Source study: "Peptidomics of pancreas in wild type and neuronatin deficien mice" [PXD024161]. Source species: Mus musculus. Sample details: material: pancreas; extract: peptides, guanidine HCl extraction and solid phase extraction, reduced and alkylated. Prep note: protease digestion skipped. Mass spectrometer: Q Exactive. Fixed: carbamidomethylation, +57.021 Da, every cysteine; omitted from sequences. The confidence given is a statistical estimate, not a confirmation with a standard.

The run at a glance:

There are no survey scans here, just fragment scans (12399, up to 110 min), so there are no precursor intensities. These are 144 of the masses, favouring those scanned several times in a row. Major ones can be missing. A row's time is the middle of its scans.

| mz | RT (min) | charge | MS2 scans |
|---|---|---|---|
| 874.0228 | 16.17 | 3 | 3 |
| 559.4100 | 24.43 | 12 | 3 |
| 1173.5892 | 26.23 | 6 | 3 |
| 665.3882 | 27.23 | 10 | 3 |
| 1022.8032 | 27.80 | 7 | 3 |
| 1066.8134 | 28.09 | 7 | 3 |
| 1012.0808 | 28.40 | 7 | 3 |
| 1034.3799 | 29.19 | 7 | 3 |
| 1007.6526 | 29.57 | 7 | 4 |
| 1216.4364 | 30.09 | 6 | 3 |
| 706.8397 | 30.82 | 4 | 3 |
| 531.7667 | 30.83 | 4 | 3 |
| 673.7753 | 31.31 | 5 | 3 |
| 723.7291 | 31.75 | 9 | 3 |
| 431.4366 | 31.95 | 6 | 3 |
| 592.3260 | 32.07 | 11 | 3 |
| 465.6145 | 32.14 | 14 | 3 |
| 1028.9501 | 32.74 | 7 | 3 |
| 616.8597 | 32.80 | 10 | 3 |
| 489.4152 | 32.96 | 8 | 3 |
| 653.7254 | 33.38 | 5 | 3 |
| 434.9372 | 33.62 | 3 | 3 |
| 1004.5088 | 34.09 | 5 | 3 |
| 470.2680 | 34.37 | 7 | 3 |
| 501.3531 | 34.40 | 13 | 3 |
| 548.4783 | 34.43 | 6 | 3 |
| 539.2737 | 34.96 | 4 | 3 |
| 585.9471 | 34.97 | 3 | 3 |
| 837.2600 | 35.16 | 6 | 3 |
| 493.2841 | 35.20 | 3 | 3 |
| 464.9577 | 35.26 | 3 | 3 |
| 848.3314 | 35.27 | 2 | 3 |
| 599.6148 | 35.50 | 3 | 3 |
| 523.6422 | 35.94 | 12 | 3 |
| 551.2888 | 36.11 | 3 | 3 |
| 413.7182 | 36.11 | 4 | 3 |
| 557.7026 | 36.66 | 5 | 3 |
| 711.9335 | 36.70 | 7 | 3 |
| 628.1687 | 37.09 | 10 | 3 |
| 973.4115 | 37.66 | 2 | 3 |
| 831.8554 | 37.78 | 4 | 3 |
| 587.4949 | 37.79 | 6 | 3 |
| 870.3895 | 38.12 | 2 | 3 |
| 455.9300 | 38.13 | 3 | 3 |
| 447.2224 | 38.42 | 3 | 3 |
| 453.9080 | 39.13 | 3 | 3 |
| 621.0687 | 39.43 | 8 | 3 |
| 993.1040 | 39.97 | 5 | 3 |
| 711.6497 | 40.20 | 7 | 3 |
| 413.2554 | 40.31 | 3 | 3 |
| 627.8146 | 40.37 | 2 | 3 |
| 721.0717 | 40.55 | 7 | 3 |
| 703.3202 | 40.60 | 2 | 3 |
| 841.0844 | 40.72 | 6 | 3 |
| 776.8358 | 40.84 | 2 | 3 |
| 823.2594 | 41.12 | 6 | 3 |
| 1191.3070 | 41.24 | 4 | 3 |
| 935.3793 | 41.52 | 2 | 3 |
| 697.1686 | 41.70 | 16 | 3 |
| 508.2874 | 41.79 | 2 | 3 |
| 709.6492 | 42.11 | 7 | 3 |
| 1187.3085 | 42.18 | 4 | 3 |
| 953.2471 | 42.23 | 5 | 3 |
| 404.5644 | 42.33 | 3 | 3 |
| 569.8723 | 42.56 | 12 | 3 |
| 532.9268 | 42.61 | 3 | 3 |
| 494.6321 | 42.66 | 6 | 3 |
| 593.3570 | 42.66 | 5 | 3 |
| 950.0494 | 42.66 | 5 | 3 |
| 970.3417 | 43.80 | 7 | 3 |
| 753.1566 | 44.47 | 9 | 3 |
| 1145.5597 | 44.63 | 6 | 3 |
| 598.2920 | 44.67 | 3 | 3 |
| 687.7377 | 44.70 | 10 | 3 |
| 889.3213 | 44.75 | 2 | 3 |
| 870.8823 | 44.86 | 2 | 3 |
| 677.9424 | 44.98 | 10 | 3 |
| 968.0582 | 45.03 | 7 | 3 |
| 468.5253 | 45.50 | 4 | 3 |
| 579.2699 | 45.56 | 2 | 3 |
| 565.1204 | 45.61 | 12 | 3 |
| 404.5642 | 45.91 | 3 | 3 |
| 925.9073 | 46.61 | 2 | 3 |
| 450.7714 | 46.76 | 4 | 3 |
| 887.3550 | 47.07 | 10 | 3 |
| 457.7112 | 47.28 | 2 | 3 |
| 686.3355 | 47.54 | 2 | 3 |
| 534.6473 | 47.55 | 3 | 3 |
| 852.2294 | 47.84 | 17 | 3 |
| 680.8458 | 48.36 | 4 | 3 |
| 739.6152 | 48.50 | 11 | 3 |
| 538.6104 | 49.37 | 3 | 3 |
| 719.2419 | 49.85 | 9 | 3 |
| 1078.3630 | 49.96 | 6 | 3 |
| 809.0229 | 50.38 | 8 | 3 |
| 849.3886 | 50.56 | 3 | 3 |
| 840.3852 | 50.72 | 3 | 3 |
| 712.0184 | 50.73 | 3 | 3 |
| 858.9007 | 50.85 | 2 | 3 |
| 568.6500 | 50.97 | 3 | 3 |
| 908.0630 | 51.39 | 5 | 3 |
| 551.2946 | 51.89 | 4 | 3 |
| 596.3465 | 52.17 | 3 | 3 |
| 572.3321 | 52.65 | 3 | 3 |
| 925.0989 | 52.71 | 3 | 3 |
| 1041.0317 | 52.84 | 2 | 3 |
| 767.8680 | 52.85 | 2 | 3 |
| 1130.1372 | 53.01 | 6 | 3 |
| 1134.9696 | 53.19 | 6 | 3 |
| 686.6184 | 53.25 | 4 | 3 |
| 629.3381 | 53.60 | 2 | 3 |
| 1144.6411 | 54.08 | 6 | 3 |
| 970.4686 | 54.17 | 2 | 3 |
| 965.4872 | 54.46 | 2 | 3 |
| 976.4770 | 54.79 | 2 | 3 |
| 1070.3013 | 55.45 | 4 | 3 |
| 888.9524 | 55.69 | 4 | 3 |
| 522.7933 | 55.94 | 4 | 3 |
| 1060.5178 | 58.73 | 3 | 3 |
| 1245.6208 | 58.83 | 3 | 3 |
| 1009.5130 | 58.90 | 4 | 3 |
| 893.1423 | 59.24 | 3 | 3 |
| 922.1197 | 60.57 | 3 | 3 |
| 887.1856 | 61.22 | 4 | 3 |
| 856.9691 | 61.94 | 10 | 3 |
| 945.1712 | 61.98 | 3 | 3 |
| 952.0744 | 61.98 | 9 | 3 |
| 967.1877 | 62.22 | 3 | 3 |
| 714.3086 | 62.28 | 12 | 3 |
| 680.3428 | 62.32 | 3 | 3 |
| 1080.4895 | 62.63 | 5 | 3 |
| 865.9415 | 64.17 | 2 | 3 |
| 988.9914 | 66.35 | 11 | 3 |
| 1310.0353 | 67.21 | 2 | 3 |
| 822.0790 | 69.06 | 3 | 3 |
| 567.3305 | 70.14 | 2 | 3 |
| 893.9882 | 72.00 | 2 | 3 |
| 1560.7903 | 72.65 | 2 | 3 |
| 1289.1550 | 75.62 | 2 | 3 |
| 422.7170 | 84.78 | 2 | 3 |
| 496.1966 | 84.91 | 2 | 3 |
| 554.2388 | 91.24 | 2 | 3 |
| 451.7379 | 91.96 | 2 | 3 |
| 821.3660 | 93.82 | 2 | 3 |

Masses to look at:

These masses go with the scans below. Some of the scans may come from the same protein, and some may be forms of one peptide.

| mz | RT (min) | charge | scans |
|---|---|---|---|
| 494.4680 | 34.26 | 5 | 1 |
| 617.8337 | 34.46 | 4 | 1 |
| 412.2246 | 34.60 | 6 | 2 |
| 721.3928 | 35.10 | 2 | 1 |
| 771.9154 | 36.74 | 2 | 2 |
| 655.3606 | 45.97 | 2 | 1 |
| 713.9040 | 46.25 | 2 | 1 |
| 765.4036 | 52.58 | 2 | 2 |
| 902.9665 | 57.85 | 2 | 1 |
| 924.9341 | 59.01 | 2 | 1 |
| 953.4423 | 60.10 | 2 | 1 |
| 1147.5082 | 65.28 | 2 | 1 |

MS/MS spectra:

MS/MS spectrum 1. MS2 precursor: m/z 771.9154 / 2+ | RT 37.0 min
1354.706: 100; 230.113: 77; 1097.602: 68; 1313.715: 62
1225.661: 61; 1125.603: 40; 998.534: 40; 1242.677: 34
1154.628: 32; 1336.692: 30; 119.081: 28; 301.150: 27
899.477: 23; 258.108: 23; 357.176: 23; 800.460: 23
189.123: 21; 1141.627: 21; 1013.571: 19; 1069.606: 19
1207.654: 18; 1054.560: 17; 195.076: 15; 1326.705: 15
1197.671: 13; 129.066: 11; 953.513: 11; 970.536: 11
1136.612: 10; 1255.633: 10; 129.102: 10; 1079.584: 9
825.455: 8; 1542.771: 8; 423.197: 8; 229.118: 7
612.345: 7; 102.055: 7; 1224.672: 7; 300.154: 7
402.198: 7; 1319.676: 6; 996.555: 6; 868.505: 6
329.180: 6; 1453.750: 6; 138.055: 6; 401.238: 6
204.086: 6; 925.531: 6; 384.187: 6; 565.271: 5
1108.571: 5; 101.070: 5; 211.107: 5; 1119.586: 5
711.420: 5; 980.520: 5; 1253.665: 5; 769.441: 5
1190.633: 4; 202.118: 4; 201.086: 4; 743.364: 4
Candidate: TQATQNVRVVGAEVA (prob. 99%)
What each peak is:
mz,ion
101.07,imm(Q)
102.06,imm(E)
129.07,int(GA)
189.12,y2
201.09,int(AE)
202.12,a2
211.11,int(EV-18)
229.12,int(EV)
230.11,b2
258.11,int(GAE)
300.15,y3-18
301.15,b3
357.18,int(VGAE)
384.19,b4-18
402.20,b4
743.36,b7
800.46,y8
970.54,a9
980.52,b9-18
998.53,b9
1013.57,y10
1069.61,a10
1079.58,b10-18
1097.60,b10
1136.61,b11-18
1141.63,y11
1154.63,b11
1197.67,a12
1207.65,b12-18
1224.67,y12-18
1225.66,b12
1242.68,y12
1313.72,y13
1326.71,a13
1336.69,b13-18
1354.71,b13

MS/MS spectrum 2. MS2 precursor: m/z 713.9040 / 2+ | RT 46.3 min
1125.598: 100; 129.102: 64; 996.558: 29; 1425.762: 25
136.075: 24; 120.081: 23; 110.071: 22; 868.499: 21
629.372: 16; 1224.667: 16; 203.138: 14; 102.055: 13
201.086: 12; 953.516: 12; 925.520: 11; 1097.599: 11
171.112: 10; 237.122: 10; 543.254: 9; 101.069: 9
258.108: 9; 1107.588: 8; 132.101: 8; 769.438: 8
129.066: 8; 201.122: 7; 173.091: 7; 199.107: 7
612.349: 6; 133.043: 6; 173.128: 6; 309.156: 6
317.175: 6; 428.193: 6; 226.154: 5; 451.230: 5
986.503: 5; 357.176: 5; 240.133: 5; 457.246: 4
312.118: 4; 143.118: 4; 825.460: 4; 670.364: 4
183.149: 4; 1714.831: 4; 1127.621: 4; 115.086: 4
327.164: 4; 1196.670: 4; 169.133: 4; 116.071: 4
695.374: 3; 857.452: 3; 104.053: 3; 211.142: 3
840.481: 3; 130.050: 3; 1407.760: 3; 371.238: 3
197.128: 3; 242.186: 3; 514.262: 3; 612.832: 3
Candidate: ATQNVRVVGAEVAL (prob. 99%)
What each peak is:
mz,ion
101.07,imm(Q)
102.06,imm(E)
132.10,y1
173.09,b2
203.14,y2
258.11,int(GAE)
357.18,int(VGAE)
514.26,b5
612.83,b12^2+
670.36,b6
769.44,b7
868.50,b8
925.52,b9
996.56,b10
1097.60,a11
1107.59,b11-18
1125.60,b11
1196.67,a12
1224.67,b12

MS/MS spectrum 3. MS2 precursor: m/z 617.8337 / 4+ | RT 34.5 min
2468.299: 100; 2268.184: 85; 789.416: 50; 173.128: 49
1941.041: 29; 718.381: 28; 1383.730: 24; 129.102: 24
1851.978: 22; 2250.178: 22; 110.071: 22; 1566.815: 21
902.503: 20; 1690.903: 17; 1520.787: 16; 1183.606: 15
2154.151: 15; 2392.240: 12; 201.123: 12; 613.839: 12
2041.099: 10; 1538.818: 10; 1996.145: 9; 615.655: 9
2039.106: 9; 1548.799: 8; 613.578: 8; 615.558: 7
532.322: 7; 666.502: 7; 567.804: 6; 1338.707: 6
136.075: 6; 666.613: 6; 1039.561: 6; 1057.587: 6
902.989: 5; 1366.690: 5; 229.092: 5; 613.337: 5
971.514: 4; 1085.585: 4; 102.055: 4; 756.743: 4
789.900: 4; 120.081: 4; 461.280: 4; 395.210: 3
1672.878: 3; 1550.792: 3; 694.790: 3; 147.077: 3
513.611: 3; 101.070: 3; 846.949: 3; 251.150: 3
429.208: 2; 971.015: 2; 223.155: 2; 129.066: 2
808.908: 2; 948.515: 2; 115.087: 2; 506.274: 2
Candidate: SLNNVHLIGHSLGSHIAGEAGKRT (prob. 99%)
What each peak is:
mz,ion
101.07,int(AG-28)
102.06,y1-18
110.07,imm(H)
129.07,int(AG)
173.13,a2
201.12,b2
223.16,int(HL-28)
229.09,int(NN)
251.15,int(HL)
395.21,y8^2+
429.21,b4
461.28,y4
532.32,y5
567.80,y22^4+
613.34,precursor-18^4+
613.58,precursor-17^4+
718.38,y7
756.74,y22^3+
789.42,y8
902.50,y9
948.52,b9
971.02,y19^2+
971.51,y19^2+ iso1
1039.56,y10
1057.59,a10
1085.59,b10
1183.61,y12
1366.69,y14-17
1383.73,y14
1520.79,y15
1538.82,a15
1548.80,b15-18
1566.82,b15
1672.88,y17-18
1690.90,y17
1941.04,y19
2154.15,y21
2250.18,y22-18
2268.18,y22
2468.30,precursor

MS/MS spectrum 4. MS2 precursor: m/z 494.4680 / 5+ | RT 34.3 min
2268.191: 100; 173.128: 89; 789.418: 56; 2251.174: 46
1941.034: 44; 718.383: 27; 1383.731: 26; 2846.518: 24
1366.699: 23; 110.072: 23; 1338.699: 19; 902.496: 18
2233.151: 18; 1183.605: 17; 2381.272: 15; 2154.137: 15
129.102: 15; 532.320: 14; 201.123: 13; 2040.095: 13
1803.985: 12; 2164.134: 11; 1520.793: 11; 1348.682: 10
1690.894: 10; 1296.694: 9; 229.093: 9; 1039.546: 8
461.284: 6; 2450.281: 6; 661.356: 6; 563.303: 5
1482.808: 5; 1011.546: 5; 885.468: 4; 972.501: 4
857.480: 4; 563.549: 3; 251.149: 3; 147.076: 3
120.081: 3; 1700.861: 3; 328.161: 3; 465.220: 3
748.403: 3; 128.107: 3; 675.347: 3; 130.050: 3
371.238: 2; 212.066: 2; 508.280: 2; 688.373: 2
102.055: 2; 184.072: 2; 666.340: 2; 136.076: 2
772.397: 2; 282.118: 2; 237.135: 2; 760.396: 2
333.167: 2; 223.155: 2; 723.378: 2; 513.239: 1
The same neutral mass as scan 3, in a different charge state and at about the same time. Recurring here: that scan's y10, y12, y14, y15, y17, y19, y21 and y22.
Candidate: SLNNVHLIGHSLGSHIAGEAGKRT (prob. 99%)
What each peak is:
mz,ion
102.06,y1-18
110.07,imm(H)
173.13,a2
201.12,b2
223.16,int(HL-28)
229.09,int(NN)
237.14,int(VH)
251.15,int(HL)
282.12,int(GHS)
328.16,int(NNV)
333.17,b6^2+
461.28,y4
465.22,int(NNVH)
532.32,y5
661.36,y6
718.38,y7
760.40,b7-18
772.40,y8-17
789.42,y8
885.47,y9-17
902.50,y9
1011.55,y20-18^2+
1039.55,y10
1183.61,y12
1296.69,y13
1366.70,y14-17
1383.73,y14
1520.79,y15
1690.89,y17
1803.99,y18
1941.03,y19
2040.10,y20
2154.14,y21
2251.17,y22-17
2268.19,y22
2381.27,y23

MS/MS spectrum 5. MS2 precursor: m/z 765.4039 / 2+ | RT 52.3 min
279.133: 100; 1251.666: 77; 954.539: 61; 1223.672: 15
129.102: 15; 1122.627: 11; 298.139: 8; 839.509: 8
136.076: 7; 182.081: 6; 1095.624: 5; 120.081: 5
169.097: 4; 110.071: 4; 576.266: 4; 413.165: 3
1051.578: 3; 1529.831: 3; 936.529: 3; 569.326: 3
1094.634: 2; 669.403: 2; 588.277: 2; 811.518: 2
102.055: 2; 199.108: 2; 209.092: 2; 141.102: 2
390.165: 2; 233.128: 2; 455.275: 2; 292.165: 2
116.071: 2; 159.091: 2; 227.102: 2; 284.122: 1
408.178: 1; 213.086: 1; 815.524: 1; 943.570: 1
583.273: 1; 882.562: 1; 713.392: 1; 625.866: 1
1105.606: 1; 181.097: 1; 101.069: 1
Candidate: GAIGRITGLDPAEPY (prob. 99%)
What each peak is:
mz,ion
101.07,a2
102.06,imm(E)
136.08,imm(Y)
141.10,int(PA-28)
169.10,int(PA)
182.08,y1
199.11,int(EP-28)
209.09,int(EP-18)
213.09,int(DP)
227.10,int(EP)
279.13,y2
284.12,int(DPA)
298.14,int(PAE)
390.17,y3-18
408.18,y3
413.17,int(DPAE)
455.28,b5
576.27,y5
669.40,b7
811.52,a9
839.51,b9
936.53,b10-18
954.54,b10
1094.63,a12
1105.61,b12-17
1122.63,b12
1223.67,a13
1251.67,b13

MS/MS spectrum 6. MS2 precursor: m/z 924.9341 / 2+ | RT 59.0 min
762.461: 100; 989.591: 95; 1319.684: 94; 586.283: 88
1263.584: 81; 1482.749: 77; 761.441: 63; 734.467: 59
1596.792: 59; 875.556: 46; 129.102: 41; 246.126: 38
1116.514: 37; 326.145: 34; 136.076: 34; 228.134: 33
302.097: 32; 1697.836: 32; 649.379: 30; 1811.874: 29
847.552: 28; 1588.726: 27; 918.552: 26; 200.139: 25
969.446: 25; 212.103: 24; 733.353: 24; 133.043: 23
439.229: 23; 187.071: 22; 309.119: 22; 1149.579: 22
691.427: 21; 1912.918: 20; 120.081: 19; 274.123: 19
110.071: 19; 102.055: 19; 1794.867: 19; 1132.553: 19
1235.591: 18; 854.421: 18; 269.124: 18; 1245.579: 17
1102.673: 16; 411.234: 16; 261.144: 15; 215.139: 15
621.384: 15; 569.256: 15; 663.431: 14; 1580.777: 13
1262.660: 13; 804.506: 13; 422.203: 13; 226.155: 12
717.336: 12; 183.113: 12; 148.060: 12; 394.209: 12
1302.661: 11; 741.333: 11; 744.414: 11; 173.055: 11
Candidate: MSQTVGHLDFFPNGGIE (prob. 99%)
What each peak is:
mz,ion
102.06,imm(E)
110.07,imm(H)
120.08,imm(F)
148.06,y1
228.13,int(GGI)
261.14,y2
269.12,int(PNG)
326.15,int(PNGG)
439.23,int(PNGGI)
569.26,y6-17
586.28,y6
733.35,y7
741.33,b7
854.42,b8
969.45,b9
1116.51,b10
1235.59,a11
1245.58,y11
1263.58,b11
1588.73,b15

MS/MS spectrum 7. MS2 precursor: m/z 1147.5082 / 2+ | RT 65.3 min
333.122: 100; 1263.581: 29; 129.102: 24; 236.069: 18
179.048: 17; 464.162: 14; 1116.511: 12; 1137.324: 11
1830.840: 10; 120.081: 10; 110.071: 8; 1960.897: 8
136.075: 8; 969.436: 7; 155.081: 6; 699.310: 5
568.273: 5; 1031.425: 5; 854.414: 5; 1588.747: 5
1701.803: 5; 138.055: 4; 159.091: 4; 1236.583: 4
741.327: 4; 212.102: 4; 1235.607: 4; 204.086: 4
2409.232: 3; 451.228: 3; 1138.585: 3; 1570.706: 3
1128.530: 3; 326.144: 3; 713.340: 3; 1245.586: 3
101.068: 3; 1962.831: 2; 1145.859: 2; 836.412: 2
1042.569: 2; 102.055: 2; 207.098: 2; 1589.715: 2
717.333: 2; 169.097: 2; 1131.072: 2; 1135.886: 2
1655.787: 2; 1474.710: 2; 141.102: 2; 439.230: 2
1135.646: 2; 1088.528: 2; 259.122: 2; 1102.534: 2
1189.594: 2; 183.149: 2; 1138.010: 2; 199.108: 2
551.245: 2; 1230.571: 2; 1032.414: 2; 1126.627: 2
Against scan 6, this peptide measures about 445.15 Da heavier. Shared peaks include scan 6's b7, b8, b9, b10 and b11. Shifted by that mass: scan 6's y6 to 1031.43 (y10 here).
Candidate: MSQTVGHLDFFPNGGIEMPGC (prob. 99%)
What each peak is:
mz,ion
102.06,imm(E)
110.07,imm(H)
120.08,imm(F)
155.08,int(PG)
179.05,y1
212.10,int(PN)
236.07,y2
326.14,int(PNGG)
333.12,y3
439.23,int(PNGGI)
464.16,y4
568.27,int(PNGGIE)
713.34,a7
741.33,b7
836.41,b8-18
854.41,b8
969.44,b9
1031.43,y10
1116.51,b10
1263.58,b11
1570.71,b15-18
1701.80,b16
1830.84,b17

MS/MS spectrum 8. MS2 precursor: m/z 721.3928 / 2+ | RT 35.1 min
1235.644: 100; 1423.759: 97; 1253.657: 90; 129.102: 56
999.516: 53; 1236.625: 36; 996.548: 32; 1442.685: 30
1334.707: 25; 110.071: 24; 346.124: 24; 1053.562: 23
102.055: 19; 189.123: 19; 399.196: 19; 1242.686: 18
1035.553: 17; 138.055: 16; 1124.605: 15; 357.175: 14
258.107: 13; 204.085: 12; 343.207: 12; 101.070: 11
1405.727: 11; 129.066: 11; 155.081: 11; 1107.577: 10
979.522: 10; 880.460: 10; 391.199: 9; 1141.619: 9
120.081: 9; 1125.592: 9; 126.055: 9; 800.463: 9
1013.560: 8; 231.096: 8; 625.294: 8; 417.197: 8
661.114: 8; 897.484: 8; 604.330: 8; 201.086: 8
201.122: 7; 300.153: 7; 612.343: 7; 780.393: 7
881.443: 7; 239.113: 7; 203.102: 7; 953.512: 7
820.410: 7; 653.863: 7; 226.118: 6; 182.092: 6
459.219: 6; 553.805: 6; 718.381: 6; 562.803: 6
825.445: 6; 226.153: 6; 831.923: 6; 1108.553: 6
Relative to scan 1, this peptide measures about 101.05 Da lighter. Recurring here: scan 1's y2, y8, y10, y11 and y12. Moved by the same mass: that scan's b9 to 897.48 (b8 here), b10 to 996.55 (b9 here), b11 to 1053.56 (b10 here), b12 to 1124.61 (b11 here), b13 to 1253.66 (b12 here).
Candidate: QATQNVRVVGAEVA (prob. 99%)
What each peak is:
mz,ion
101.07,a1
102.06,imm(E)
129.07,int(GA)
182.09,b2-18
189.12,y2
201.09,int(AE)
258.11,int(GAE)
300.15,y3-18
357.18,int(VGAE)
391.20,b7-17^2+
553.81,b11-18^2+
562.80,b11^2+
625.29,b6-17
780.39,b7-18
800.46,y8
880.46,b8-17
897.48,b8
979.52,b9-17
996.55,b9
1013.56,y10
1035.55,b10-18
1053.56,b10
1107.58,b11-17
1124.61,b11
1141.62,y11
1235.64,b12-18
1236.63,b12-17
1242.69,y12
1253.66,b12
1334.71,b13-18

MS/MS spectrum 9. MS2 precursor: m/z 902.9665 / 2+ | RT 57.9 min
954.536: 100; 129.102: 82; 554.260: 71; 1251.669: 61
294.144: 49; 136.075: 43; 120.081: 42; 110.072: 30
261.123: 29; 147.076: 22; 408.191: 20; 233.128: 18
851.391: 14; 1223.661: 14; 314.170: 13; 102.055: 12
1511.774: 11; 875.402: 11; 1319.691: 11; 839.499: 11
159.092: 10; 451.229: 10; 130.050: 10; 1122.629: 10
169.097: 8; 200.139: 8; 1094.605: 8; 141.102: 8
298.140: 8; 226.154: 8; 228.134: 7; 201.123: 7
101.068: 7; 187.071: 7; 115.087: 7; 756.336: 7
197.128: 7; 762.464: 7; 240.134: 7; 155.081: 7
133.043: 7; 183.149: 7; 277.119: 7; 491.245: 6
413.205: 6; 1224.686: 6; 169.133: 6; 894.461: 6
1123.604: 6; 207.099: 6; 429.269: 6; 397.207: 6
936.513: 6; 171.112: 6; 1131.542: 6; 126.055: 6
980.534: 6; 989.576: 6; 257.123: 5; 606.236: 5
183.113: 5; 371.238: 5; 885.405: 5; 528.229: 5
Compared with scan 5, the neutral mass is about 275.13 Da heavier. Shared peaks include scan 5's b10, b12 and b13. Shifted by that mass: that scan's y2 to 554.26 (y4 here), y5 to 851.39 (y7 here).
Candidate: GAIGRITGLDPAEPYFQ (prob. 90%)
What each peak is:
mz,ion
102.06,imm(E)
120.08,imm(F)
130.05,y1-17
136.08,imm(Y)
141.10,int(PA-28)
147.08,y1
169.10,int(PA)
171.11,int(IG)
233.13,int(PY-28)
261.12,int(PY)
277.12,y2-17
294.14,y2
298.14,int(PAE)
371.24,int(RIT)
397.21,int(LDPA)
408.19,int(PYF)
554.26,y4
851.39,y7
954.54,b10
1122.63,b12
1251.67,b13
1511.77,b15

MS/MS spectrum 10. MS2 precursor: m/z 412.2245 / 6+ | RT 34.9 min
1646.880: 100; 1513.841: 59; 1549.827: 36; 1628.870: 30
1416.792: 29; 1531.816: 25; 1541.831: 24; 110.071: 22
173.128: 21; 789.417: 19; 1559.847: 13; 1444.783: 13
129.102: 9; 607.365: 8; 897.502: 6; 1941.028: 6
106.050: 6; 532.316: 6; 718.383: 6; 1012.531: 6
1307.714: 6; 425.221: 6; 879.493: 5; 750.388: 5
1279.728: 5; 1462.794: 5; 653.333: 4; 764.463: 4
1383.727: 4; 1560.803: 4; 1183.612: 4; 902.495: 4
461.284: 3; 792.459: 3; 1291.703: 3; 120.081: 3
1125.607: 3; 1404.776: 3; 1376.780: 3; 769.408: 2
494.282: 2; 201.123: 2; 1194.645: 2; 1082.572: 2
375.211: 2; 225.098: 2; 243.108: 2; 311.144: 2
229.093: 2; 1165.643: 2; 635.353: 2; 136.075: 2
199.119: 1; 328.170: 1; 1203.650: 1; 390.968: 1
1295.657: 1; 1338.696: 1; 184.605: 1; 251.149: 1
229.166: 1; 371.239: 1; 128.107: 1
The same neutral mass as scan 4, in a different charge state. Shared peaks include scan 4's y4, y5, y7, y8, y9, y12, y14 and y19.
Candidate: SLNNVHLIGHSLGSHIAGEAGKRT (prob. 90%)
What each peak is:
mz,ion
110.07,imm(H)
173.13,a2
201.12,b2
461.28,y4
532.32,y5
718.38,y7
789.42,y8
902.50,y9
1183.61,y12
1383.73,y14
1941.03,y19

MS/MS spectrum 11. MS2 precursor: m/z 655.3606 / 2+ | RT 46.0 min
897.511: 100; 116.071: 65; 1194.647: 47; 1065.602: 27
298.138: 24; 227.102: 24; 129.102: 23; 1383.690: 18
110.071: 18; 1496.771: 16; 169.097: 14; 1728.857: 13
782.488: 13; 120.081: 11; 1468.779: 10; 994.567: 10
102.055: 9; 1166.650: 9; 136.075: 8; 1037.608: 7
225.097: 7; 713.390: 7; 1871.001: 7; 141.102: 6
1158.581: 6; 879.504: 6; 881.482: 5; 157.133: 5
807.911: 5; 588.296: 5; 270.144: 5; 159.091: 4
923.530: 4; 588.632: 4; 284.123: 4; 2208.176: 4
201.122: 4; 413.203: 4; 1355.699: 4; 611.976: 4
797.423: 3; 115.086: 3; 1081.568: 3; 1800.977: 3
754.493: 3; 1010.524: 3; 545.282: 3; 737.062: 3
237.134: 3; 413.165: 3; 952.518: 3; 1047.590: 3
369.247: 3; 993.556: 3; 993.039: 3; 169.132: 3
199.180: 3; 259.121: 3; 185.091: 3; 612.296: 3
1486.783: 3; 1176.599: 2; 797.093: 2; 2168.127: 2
Candidate: AIGRITGLDPAEP (prob. 90%)
What each peak is:
mz,ion
102.06,imm(E)
116.07,y1
141.10,int(PA-28)
157.13,a2
169.10,int(PA)
227.10,y2-18
284.12,int(DPA)
298.14,y3-18
413.17,int(DPAE)
413.20,y4
754.49,a8
782.49,b8
879.50,b9-18
897.51,b9
994.57,b10
1037.61,a11
1047.59,b11-18
1065.60,b11
1166.65,a12
1194.65,b12

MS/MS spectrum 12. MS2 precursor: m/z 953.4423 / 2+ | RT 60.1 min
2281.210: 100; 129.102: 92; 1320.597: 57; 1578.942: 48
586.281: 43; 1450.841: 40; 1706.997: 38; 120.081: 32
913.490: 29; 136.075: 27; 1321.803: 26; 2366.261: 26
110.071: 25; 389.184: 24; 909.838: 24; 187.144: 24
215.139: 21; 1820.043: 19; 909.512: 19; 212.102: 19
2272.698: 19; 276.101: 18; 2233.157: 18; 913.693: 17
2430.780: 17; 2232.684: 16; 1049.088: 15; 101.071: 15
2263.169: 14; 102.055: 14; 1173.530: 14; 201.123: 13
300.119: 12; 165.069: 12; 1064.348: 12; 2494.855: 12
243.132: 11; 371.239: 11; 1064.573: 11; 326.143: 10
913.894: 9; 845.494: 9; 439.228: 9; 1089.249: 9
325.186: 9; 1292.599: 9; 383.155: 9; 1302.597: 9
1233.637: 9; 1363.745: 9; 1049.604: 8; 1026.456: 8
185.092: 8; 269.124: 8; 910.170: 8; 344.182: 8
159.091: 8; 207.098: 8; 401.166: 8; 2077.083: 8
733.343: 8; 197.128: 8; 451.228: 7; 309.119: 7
Compared with scan 6, the neutral mass is about 57.02 Da heavier. The peaks in common include that scan's y6 and y7. Shifted by that mass: scan 6's b9 to 1026.46 (b10 here), b10 to 1173.53 (b11 here), b11 to 1320.60 (b12 here), y11 to 1302.60 (y12 here).
Candidate: GMSQTVGHLDFFPNGGIE (prob. 90%)
What each peak is:
mz,ion
101.07,imm(Q)
102.06,imm(E)
110.07,imm(H)
120.08,imm(F)
243.13,y2-18
276.10,b3
586.28,y6
733.34,y7
1026.46,b10
1173.53,b11
1292.60,a12
1302.60,y12
1320.60,b12

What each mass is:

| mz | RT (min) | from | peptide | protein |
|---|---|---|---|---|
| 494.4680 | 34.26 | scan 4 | SLNNVHLIGHSLGSHIAGEAGKRT | Pnlip |
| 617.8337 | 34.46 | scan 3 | SLNNVHLIGHSLGSHIAGEAGKRT | Pnlip |
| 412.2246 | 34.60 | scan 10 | SLNNVHLIGHSLGSHIAGEAGKRT | Pnlip |
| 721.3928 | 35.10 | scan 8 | QATQNVRVVGAEVA | Pnlip |
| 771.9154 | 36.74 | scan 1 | TQATQNVRVVGAEVA | Pnlip |
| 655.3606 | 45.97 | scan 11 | AIGRITGLDPAEP | Pnlip |
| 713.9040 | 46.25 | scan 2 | ATQNVRVVGAEVAL | Pnlip |
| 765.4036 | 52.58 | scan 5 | GAIGRITGLDPAEPY | Pnlip |
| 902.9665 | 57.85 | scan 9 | GAIGRITGLDPAEPYFQ | Pnlip |
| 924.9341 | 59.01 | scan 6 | MSQTVGHLDFFPNGGIE | Pnlip |
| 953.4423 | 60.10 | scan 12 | GMSQTVGHLDFFPNGGIE | Pnlip |
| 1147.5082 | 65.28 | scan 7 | MSQTVGHLDFFPNGGIEMPGC | Pnlip |

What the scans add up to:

- Scans 1, 2, 3, 4, 5, 6, 7, 8, 9, 10, 11 and 12: 10 peptides of Pancreatic triacylglycerol lipase (Pnlip, Q6P8U6). These scans cover residues 132-147, 159-182, 184-200 and 233-254 of its 465 residues.